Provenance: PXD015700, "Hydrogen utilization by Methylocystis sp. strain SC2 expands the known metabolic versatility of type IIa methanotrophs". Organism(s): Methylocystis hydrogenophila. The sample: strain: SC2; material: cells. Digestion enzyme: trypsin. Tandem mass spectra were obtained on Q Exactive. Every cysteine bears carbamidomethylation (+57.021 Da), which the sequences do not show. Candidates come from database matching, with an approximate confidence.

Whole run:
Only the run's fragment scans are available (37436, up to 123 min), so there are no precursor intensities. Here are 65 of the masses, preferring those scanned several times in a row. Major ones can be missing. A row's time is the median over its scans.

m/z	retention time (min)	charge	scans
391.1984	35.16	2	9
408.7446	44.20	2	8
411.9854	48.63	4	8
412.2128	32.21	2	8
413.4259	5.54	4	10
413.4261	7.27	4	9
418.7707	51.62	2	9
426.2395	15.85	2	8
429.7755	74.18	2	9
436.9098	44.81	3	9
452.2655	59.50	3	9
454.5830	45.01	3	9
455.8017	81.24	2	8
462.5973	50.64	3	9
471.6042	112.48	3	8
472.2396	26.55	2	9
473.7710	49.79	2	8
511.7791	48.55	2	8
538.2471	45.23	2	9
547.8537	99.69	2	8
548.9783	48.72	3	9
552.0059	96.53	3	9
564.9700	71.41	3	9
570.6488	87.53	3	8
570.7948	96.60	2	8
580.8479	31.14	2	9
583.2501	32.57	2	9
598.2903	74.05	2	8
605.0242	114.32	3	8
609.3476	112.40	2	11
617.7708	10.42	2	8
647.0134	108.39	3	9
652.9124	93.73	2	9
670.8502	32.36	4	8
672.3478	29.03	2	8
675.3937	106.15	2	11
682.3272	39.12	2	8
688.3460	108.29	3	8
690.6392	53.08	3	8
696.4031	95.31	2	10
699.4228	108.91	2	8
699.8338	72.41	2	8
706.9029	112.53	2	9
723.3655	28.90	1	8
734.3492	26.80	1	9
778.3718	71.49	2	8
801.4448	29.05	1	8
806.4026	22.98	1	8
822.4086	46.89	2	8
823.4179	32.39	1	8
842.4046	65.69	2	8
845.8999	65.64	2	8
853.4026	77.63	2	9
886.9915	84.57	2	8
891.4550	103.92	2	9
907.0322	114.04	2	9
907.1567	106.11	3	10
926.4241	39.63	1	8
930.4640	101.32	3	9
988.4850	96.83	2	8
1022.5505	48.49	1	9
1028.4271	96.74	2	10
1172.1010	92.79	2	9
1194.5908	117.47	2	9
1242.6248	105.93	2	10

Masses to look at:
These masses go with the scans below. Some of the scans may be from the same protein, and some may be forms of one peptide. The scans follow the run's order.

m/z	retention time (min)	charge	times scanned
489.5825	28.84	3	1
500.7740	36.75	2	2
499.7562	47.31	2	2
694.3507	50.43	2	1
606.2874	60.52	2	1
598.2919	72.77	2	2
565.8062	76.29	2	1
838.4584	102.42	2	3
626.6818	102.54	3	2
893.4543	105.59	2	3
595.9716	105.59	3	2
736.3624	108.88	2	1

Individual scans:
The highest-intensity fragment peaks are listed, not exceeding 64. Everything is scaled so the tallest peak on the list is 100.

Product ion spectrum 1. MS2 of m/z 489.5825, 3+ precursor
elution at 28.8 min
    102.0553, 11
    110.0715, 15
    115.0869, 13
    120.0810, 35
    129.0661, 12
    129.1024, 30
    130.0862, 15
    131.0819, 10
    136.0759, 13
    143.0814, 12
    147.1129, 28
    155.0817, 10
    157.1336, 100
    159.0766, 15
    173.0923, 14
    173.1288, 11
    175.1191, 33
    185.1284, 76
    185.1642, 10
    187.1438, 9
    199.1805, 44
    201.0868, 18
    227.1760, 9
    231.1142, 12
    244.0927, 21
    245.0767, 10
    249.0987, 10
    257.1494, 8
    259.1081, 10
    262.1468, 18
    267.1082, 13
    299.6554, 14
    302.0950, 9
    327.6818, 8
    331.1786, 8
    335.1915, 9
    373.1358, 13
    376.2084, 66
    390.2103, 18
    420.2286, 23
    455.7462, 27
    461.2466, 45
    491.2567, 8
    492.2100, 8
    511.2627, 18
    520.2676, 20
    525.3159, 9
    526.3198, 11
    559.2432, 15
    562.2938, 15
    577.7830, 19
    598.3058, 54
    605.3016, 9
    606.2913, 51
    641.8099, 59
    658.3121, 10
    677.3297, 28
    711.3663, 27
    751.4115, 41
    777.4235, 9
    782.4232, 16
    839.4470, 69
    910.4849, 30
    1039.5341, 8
Identified fragments:
| m/z | ion |
|---|---|
| 175.1191 | y1 |
| 390.2103 | y3 |
| 461.2466 | y4 |
| 598.3058 | y5 |
| 299.6554 | y5^2 |
| 782.4232 | y7 |
| 839.4470 | y8 |
| 420.2286 | y8^2 |
| 910.4849 | y9 |
| 455.7462 | y9^2 |
| 1039.5341 | y10 |
| 520.2676 | y10^2 |
| 577.7830 | y11^2 |
| 606.2913 | y12^2 |
| 641.8099 | y13^2 |
| 677.3297 | y14^2 |
| 185.1284 | b2 |
| 511.2627 | y10-H2O^2 |
| 157.1336 | a2 |
| 115.0869 | internal AA-CO |
| 129.0661 | internal AG |
| 143.0814 | internal AA |
| 173.0923 | internal EA-CO |
| 201.0868 | internal EA |
| 244.0927 | internal AGD |
| 245.0767 | internal DE |
| 373.1358 | internal AGDE |
| 102.0553 | E immonium |
| 110.0715 | H immonium |
Best candidate: LAAGDEAGALHAQSR
Confidence: confident, 99%

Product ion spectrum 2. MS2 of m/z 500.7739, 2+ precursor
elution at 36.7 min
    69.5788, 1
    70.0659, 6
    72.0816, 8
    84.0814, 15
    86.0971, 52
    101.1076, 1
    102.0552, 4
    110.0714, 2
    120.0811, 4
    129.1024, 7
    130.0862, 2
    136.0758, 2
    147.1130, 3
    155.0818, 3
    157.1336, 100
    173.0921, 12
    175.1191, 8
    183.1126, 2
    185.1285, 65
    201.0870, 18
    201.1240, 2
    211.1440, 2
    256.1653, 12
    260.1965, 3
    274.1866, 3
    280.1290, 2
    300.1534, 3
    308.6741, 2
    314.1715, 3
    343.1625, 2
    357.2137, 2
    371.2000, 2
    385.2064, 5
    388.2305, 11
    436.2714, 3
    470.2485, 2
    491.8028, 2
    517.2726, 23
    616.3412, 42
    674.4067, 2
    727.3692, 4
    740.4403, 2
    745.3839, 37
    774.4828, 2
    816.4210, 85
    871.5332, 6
Identified fragments:
| m/z | ion |
|---|---|
| 175.1191 | y1 |
| 274.1866 | y2 |
| 388.2305 | y3 |
| 517.2726 | y4 |
| 616.3412 | y5 |
| 308.6741 | y5^2 |
| 745.3839 | y6 |
| 816.4210 | y7 |
| 185.1285 | b2 |
| 256.1653 | b3 |
| 385.2064 | b4 |
| 727.3692 | b7 |
| 371.2000 | y3-NH3 |
| 157.1336 | a2 |
| 357.2137 | a4 |
| 173.0921 | internal AE-CO |
| 201.0870 | internal AE |
| 300.1534 | internal AEV |
| 314.1715 | internal LAE |
| 343.1625 | internal VEN |
| 72.0816 | V immonium |
| 86.0971 | L/I immonium |
| 102.0552 | E immonium |
Best candidate: ALAEVENVR
Confidence: confident, 99%

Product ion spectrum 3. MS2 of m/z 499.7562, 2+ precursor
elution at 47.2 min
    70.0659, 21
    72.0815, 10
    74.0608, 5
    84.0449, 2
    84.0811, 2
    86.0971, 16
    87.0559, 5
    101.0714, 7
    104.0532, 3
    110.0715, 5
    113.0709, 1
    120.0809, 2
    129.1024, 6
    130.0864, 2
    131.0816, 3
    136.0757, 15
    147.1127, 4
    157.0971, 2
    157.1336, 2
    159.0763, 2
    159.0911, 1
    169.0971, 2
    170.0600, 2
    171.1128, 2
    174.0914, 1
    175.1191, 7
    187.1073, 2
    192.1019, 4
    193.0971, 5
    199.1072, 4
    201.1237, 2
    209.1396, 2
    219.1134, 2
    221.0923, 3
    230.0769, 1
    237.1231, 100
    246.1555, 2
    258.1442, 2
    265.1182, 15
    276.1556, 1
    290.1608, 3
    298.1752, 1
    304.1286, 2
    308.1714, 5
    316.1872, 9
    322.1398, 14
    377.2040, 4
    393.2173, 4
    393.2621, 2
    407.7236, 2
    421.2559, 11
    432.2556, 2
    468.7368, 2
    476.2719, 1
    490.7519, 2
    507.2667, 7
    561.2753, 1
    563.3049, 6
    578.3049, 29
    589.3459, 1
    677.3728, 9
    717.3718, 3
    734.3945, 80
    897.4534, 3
Identified fragments:
| m/z | ion |
|---|---|
| 175.1191 | y1 |
| 246.1555 | y2 |
| 507.2667 | y4 |
| 578.3049 | y5 |
| 677.3728 | y6 |
| 734.3945 | y7 |
| 897.4534 | y8 |
| 265.1182 | b2 |
| 322.1398 | b3 |
| 561.2753 | y5-NH3 |
| 717.3718 | y7-NH3 |
| 304.1286 | b3-H2O |
| 74.0608 | a1 |
| 237.1231 | a2 |
| 490.7519 | precursor-H2O^2 |
| 129.1024 | internal GV-CO |
| 157.0971 | internal GV |
| 171.1128 | internal VA |
| 193.0971 | internal YG-CO |
| 219.1134 | internal FA |
| 221.0923 | internal YG |
| 72.0815 | V immonium |
| 87.0559 | N immonium |
| 120.0809 | F immonium |
| 136.0757 | Y immonium |
Best candidate: TYGVANFAR
Confidence: confident, 99%

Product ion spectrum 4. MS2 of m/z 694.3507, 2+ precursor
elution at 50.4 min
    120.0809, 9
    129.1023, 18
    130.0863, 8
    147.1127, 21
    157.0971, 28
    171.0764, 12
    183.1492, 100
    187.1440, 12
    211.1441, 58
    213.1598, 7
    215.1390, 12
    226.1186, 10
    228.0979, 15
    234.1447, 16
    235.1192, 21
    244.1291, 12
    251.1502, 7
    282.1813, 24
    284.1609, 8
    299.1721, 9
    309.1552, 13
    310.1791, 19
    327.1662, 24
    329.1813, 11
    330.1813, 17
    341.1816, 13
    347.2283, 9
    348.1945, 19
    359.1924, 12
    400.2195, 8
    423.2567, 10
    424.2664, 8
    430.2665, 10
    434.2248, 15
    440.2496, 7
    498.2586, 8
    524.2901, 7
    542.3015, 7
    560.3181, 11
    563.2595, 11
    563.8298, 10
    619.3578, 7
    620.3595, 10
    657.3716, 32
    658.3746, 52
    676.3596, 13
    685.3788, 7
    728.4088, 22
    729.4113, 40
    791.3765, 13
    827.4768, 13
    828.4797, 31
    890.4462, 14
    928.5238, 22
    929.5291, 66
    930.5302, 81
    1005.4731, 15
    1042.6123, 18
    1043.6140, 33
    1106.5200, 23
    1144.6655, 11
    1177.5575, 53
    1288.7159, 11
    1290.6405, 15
Identified fragments: no assignments
Best candidate: no peptide assigned
Several fragments fit a peptide of similar m/z: VGSTLTVAPHIYK, charge 2, m/z 693.39; its peaks: y1 147.1127, b2 157.0971, b3 244.1291, y3 423.2567, y4 560.3181, y5 657.3716, b7 658.3746, y6 728.4088, b8 729.4113, y7 827.4768, y8 928.5238

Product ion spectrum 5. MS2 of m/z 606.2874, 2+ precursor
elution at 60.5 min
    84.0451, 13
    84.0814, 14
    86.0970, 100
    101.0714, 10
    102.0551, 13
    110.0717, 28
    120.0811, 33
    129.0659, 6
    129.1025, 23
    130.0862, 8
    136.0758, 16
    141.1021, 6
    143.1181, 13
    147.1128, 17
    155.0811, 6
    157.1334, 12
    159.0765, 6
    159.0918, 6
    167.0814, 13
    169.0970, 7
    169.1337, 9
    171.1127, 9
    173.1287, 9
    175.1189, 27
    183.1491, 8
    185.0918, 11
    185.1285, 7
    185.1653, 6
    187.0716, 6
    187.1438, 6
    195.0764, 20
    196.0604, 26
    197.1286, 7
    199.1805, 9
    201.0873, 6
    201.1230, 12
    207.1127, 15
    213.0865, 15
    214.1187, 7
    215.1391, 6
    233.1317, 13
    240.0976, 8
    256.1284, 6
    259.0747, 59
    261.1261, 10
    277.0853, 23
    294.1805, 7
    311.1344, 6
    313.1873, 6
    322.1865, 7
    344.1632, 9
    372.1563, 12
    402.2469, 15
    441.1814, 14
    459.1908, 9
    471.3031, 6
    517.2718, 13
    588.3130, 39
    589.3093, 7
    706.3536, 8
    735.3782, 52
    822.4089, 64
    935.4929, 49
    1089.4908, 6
Identified fragments:
| m/z | ion |
|---|---|
| 175.1189 | y1 |
| 402.2469 | y3 |
| 517.2718 | y4 |
| 588.3130 | y5 |
| 735.3782 | y6 |
| 822.4089 | y7 |
| 935.4929 | y8 |
| 277.0853 | b2 |
| 213.0865 | b2-CH4SO |
| 259.0747 | b2-H2O |
| 372.1563 | b3-H2O |
| 459.1908 | b4-H2O |
| 102.0551 | a1 |
| 159.0765 | internal AD-CO |
| 173.1287 | internal LS-CO |
| 187.0716 | internal AD |
| 201.1230 | internal LS |
| 233.1317 | internal M(ox)L-CO |
| 261.1261 | internal M(ox)L |
| 84.0451 | E-H2O immonium |
| 86.0970 | L/I immonium |
| 120.0811 | F immonium |
Best candidate: EM(ox)LSFADNLR
Confidence: confident, 99%

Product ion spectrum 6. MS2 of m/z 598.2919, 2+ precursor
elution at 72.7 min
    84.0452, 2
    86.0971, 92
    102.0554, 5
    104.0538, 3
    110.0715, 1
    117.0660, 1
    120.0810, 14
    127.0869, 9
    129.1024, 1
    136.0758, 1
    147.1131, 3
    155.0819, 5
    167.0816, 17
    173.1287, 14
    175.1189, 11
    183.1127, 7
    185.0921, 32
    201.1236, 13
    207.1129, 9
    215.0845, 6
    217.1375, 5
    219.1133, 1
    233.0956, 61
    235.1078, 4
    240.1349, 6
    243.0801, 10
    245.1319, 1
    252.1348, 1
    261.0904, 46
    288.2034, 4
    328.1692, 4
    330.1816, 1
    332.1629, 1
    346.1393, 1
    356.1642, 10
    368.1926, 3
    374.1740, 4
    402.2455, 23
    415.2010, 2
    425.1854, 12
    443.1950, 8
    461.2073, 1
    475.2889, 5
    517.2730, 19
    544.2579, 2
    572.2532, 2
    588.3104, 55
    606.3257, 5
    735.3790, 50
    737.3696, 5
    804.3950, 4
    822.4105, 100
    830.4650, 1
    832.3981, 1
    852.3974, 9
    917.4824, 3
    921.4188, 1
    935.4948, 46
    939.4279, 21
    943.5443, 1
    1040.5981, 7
Against scan 5, this peptide measures about 15.99 Da lighter. Recurring here: that scan's y1, y3, y4, y5, y6, y7 and y8. Shifted by that mass: that scan's b2 to 261.0904.
Identified fragments:
| m/z | ion |
|---|---|
| 175.1189 | y1 |
| 288.2034 | y2 |
| 402.2455 | y3 |
| 517.2730 | y4 |
| 588.3104 | y5 |
| 735.3790 | y6 |
| 368.1926 | y6^2 |
| 822.4105 | y7 |
| 935.4948 | y8 |
| 261.0904 | b2 |
| 374.1740 | b3 |
| 461.2073 | b4 |
| 804.3950 | y7-H2O |
| 917.4824 | y8-H2O |
| 243.0801 | b2-H2O |
| 356.1642 | b3-H2O |
| 443.1950 | b4-H2O |
| 102.0554 | a1 |
| 233.0956 | a2 |
| 173.1287 | internal LS-CO |
| 183.1127 | internal LS-H2O |
| 201.1236 | internal LS |
| 207.1129 | internal SF-CO |
| 217.1375 | internal ML-CO |
| 219.1133 | internal FA |
| 235.1078 | internal SF |
| 245.1319 | internal ML |
| 332.1629 | internal MLS |
| 84.0452 | E-H2O immonium |
| 86.0971 | L/I immonium |
| 104.0538 | M immonium |
| 120.0810 | F immonium |
Best candidate: EMLSFADNLR
Confidence: confident, 99%
Probably mixed in: GSLSDMMSQLK, charge 2, m/z 598.79; its peaks: y1 147.1131, y4 475.2889, y5 606.3257, y6 737.3696, y7 852.3974, y8 939.4279

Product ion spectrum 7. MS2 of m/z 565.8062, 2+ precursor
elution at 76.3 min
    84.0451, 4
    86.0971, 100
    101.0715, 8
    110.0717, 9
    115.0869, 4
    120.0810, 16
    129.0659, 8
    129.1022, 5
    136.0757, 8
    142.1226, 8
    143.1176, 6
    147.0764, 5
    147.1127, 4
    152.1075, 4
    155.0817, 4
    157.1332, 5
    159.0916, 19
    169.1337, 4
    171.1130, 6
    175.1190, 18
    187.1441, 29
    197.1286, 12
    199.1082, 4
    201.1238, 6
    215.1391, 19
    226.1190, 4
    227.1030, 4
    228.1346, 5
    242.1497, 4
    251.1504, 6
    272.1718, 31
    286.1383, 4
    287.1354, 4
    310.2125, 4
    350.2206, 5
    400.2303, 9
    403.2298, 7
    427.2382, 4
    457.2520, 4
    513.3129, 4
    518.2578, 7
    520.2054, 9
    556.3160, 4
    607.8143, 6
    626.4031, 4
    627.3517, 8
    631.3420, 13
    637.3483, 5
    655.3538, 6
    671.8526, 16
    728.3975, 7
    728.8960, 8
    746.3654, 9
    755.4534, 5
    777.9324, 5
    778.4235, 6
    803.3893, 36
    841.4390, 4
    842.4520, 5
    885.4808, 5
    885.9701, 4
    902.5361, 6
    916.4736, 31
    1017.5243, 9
Identified fragments:
| m/z | ion |
|---|---|
| 175.1190 | y1 |
| 403.2298 | y3 |
| 518.2578 | y4 |
| 631.3420 | y5 |
| 746.3654 | y6 |
| 803.3893 | y7 |
| 916.4736 | y8 |
| 1017.5243 | y9 |
| 215.1391 | b2 |
| 197.1286 | b2-H2O |
| 310.2125 | b3-H2O |
| 187.1441 | a2 |
| 143.1176 | internal LG-CO |
| 171.1130 | internal LG |
| 286.1383 | internal LGD |
| 86.0971 | L/I immonium |
Best candidate: LTLGDIDLDR
Confidence: confident, 99%

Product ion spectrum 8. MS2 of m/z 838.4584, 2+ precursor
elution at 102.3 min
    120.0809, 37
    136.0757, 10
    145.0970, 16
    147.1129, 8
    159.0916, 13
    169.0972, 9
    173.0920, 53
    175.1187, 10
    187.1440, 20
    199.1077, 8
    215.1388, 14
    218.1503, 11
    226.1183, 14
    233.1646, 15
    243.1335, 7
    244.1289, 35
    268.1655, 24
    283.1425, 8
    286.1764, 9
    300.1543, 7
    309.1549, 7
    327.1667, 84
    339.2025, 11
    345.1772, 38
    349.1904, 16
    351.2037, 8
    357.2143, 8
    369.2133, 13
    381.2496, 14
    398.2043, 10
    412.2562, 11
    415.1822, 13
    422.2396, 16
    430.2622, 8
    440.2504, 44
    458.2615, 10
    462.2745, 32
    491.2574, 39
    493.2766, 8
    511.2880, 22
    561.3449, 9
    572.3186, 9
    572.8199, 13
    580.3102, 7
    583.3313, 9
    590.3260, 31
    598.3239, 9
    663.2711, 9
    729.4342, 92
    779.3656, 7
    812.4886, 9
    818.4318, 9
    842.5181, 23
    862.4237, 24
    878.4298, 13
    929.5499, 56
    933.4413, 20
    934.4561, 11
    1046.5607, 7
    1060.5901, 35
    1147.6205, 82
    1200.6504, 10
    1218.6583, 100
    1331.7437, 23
Identified fragments:
| m/z | ion |
|---|---|
| 147.1129 | y1 |
| 218.1503 | y2 |
| 349.1904 | y3 |
| 462.2745 | y4 |
| 561.3449 | y5 |
| 729.4342 | y7 |
| 842.5181 | y8 |
| 929.5499 | y9 |
| 1060.5901 | y10 |
| 1147.6205 | y11 |
| 1218.6583 | y12 |
| 1331.7437 | y13 |
| 173.0920 | b2 |
| 244.1289 | b3 |
| 345.1772 | b4 |
| 458.2615 | b5 |
| 1200.6504 | y12-H2O |
| 226.1183 | b3-H2O |
| 327.1667 | b4-H2O |
| 440.2504 | b5-H2O |
| 511.2880 | b6-H2O |
| 598.3239 | b7-H2O |
| 145.0970 | a2 |
| 169.0972 | internal PA |
| 187.1440 | internal TI-CO |
| 215.1388 | internal TI |
| 268.1655 | internal PAV |
| 286.1764 | internal ATI |
| 357.2143 | internal AATI |
| 369.2133 | internal SLPA |
| 381.2496 | internal LPAV |
| 583.3313 | internal PAVIMA |
Best candidate: TAATIASMSLPAVIMAK
Confidence: confident, 99%

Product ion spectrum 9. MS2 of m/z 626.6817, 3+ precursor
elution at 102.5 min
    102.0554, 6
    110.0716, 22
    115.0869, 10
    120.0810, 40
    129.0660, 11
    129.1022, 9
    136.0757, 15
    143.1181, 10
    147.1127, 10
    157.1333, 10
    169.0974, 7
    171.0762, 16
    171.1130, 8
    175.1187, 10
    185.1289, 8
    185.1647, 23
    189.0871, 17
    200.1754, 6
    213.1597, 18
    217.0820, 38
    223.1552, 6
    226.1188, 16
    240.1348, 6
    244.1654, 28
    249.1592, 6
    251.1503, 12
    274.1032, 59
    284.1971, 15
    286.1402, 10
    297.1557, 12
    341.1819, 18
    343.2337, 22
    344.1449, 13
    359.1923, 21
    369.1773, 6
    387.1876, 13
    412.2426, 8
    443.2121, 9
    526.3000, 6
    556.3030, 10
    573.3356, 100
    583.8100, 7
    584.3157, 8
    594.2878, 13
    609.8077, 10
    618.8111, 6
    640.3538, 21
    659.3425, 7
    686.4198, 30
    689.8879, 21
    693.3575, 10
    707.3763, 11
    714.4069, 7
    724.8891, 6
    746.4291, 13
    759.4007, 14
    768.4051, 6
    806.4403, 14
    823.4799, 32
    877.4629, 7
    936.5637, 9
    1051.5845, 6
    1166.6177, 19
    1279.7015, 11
Identified fragments: no assignments
Best candidate: unassigned

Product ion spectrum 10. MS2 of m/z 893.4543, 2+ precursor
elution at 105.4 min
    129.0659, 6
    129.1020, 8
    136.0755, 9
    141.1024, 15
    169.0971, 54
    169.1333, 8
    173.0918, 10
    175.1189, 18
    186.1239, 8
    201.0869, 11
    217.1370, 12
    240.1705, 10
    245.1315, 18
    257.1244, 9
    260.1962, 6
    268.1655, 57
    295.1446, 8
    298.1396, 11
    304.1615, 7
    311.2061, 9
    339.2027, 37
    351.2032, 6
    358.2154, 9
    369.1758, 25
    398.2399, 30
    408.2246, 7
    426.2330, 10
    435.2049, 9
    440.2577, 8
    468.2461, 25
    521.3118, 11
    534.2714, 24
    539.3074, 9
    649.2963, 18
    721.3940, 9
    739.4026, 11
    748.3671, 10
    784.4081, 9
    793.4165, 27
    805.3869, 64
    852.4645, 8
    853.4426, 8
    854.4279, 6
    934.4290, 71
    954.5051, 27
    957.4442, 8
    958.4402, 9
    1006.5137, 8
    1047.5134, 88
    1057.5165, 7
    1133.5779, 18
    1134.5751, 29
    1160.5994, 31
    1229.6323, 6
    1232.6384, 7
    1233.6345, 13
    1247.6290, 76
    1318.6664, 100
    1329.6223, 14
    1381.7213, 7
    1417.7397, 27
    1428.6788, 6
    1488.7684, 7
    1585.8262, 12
Identified fragments:
| m/z | ion |
|---|---|
| 175.1189 | y1 |
| 304.1615 | y2 |
| 435.2049 | y3 |
| 534.2714 | y4 |
| 649.2963 | y5 |
| 748.3671 | y6 |
| 805.3869 | y7 |
| 934.4290 | y8 |
| 1047.5134 | y9 |
| 1160.5994 | y10 |
| 1247.6290 | y11 |
| 1318.6664 | y12 |
| 1417.7397 | y13 |
| 1488.7684 | y14 |
| 1585.8262 | y15 |
| 793.4165 | y15^2 |
| 201.0869 | b2 |
| 298.1396 | b3 |
| 369.1758 | b4 |
| 468.2461 | b5 |
| 739.4026 | b8 |
| 784.4081 | y15-H2O^2 |
| 721.3940 | b8-H2O |
| 173.0918 | a2 |
| 141.1024 | internal PA-CO |
| 169.0971 | internal PA |
| 268.1655 | internal PAV |
| 339.2027 | internal PAVA |
| 426.2330 | internal PAVAS |
Best candidate: AEPAVASLLEGVDVMER
Confidence: confident, 99%

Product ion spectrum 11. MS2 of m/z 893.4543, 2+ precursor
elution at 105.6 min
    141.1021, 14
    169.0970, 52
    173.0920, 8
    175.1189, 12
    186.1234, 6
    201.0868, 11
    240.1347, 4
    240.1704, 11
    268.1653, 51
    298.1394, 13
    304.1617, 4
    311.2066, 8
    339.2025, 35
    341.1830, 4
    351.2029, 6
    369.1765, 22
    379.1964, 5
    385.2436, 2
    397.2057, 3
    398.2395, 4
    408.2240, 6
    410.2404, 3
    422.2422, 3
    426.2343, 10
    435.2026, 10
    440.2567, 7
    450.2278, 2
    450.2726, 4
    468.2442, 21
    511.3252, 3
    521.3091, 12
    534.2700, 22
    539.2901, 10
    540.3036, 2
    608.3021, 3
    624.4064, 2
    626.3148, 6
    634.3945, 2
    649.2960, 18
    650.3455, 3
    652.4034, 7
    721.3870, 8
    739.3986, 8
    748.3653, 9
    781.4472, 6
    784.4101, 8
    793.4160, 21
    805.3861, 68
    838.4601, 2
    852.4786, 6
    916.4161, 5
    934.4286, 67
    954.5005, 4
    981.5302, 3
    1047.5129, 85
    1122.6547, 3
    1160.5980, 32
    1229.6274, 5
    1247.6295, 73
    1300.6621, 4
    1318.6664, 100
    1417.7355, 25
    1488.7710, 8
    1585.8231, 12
The same precursor as scan 10 and at about the same time. Shared peaks include scan 10's y9, y10, y11, y12, y13, y14, y15 and y15^2.
Identified fragments:
| m/z | ion |
|---|---|
| 175.1189 | y1 |
| 304.1617 | y2 |
| 435.2026 | y3 |
| 534.2700 | y4 |
| 649.2960 | y5 |
| 748.3653 | y6 |
| 805.3861 | y7 |
| 934.4286 | y8 |
| 1047.5129 | y9 |
| 1160.5980 | y10 |
| 1247.6295 | y11 |
| 1318.6664 | y12 |
| 1417.7355 | y13 |
| 1488.7710 | y14 |
| 1585.8231 | y15 |
| 793.4160 | y15^2 |
| 201.0868 | b2 |
| 298.1394 | b3 |
| 369.1765 | b4 |
| 468.2442 | b5 |
| 626.3148 | b7 |
| 739.3986 | b8 |
| 852.4786 | b9 |
| 981.5302 | b10 |
| 916.4161 | y8-H2O |
| 1229.6274 | y11-H2O |
| 1300.6621 | y12-H2O |
| 784.4101 | y15-H2O^2 |
| 608.3021 | b7-H2O |
| 721.3870 | b8-H2O |
| 173.0920 | a2 |
| 341.1830 | a4 |
| 141.1021 | internal PA-CO |
| 169.0970 | internal PA |
| 268.1653 | internal PAV |
| 339.2025 | internal PAVA |
| 385.2436 | internal ASLL |
| 397.2057 | internal EPAV |
| 426.2343 | internal PAVAS |
Best candidate: AEPAVASLLEGVDVMER
Confidence: confident, 99%

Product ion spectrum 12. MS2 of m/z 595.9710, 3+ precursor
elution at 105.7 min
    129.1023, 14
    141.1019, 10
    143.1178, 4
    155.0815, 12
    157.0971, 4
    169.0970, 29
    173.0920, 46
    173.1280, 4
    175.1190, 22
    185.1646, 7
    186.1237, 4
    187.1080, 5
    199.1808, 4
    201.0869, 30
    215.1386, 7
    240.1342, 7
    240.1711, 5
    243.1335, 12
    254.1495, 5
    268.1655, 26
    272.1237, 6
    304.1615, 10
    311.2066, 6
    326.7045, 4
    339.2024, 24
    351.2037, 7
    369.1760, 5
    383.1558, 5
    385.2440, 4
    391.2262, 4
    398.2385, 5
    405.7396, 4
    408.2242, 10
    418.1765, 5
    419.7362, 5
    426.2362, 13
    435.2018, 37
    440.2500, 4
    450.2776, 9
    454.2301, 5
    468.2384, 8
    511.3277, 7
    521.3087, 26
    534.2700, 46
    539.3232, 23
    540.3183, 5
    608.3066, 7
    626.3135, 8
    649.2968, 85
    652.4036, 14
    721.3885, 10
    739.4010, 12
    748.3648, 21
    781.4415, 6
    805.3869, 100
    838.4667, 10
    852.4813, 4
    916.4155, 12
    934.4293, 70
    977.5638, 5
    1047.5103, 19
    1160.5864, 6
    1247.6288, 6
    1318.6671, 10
The same neutral mass as scan 10, at another charge and at about the same time. Recurring here: scan 10's y5, y6, y7, y8, y9, y10, y11 and y12.
Identified fragments:
| m/z | ion |
|---|---|
| 175.1190 | y1 |
| 304.1615 | y2 |
| 435.2018 | y3 |
| 534.2700 | y4 |
| 649.2968 | y5 |
| 748.3648 | y6 |
| 805.3869 | y7 |
| 934.4293 | y8 |
| 1047.5103 | y9 |
| 1160.5864 | y10 |
| 1247.6288 | y11 |
| 1318.6671 | y12 |
| 201.0869 | b2 |
| 369.1760 | b4 |
| 626.3135 | b7 |
| 739.4010 | b8 |
| 852.4813 | b9 |
| 418.1765 | y3-NH3 |
| 916.4155 | y8-H2O |
| 608.3066 | b7-H2O |
| 721.3885 | b8-H2O |
| 173.0920 | a2 |
| 129.1023 | internal GV-CO |
| 141.1019 | internal PA-CO |
| 157.0971 | internal GV |
| 169.0970 | internal PA |
| 215.1386 | internal LE-CO |
| 243.1335 | internal LE |
| 268.1655 | internal PAV |
| 272.1237 | internal GVD |
| 339.2024 | internal PAVA |
| 385.2440 | internal ASLL |
| 426.2362 | internal PAVAS |
Best candidate: AEPAVASLLEGVDVMER
Confidence: confident, 99%

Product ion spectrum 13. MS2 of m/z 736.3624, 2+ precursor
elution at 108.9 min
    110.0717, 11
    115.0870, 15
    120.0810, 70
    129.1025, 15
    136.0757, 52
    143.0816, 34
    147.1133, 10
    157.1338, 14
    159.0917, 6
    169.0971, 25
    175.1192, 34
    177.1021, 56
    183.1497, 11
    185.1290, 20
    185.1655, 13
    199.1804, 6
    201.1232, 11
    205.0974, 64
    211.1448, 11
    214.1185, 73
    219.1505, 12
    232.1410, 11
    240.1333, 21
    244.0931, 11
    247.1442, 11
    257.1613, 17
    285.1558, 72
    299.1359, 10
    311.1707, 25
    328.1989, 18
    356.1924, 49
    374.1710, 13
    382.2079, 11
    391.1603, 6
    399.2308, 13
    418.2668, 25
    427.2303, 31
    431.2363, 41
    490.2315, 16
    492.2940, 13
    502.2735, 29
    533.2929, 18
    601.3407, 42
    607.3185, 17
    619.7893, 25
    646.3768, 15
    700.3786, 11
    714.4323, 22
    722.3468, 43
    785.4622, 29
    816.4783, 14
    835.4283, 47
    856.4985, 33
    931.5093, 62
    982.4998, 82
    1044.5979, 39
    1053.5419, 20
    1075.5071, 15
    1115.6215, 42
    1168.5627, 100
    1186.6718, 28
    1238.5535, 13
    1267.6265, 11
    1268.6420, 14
Identified fragments:
| m/z | ion |
|---|---|
| 175.1192 | y1 |
| 232.1410 | y2 |
| 492.2940 | y4 |
| 607.3185 | y5 |
| 722.3468 | y6 |
| 835.4283 | y7 |
| 982.4998 | y8 |
| 1053.5419 | y9 |
| 1168.5627 | y10 |
| 1267.6265 | y11 |
| 205.0974 | b2 |
| 490.2315 | b5 |
| 328.1989 | y3-NH3 |
| 177.1021 | a2 |
| 120.0810 | F immonium |
Best candidate: GFVDAFLDDFIGR
Confidence: confident, 99%

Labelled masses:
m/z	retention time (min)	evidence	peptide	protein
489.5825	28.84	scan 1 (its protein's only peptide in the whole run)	LAAGDEAGALHAQSR	murJ (rests on one peptide)
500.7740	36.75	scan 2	ALAEVENVR	grpE
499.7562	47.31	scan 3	TYGVANFAR	grpE
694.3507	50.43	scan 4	no label	-
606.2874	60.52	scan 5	EM(ox)LSFADNLR	grpE
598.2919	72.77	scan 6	EMLSFADNLR	grpE
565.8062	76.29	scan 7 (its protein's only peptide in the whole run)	LTLGDIDLDR	phoB (rests on one peptide)
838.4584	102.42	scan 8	TAATIASMSLPAVIMAK	Enoyl-CoA hydratase (A0ABX6EEA7)
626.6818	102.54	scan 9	no label	-
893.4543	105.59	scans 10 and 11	AEPAVASLLEGVDVMER	grpE
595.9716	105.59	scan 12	AEPAVASLLEGVDVMER	grpE
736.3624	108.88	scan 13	GFVDAFLDDFIGR	Enoyl-CoA hydratase (A0ABX6EEA7)

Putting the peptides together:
- Scans 2, 3, 5, 6, 10, 11 and 12: 4 peptides of Protein GrpE (grpE, A0A3G8M1I1, Methylocystis rosea). These scans cover residues 60-68, 80-98 and 110-126 of its 198 residues.
- Scans 8 and 13: 2 peptides of Enoyl-CoA hydratase (F7D13_01605, A0ABX6EEA7, Methylocystis rosea). These scans cover residues 74-86 and 192-208 of its 257 residues.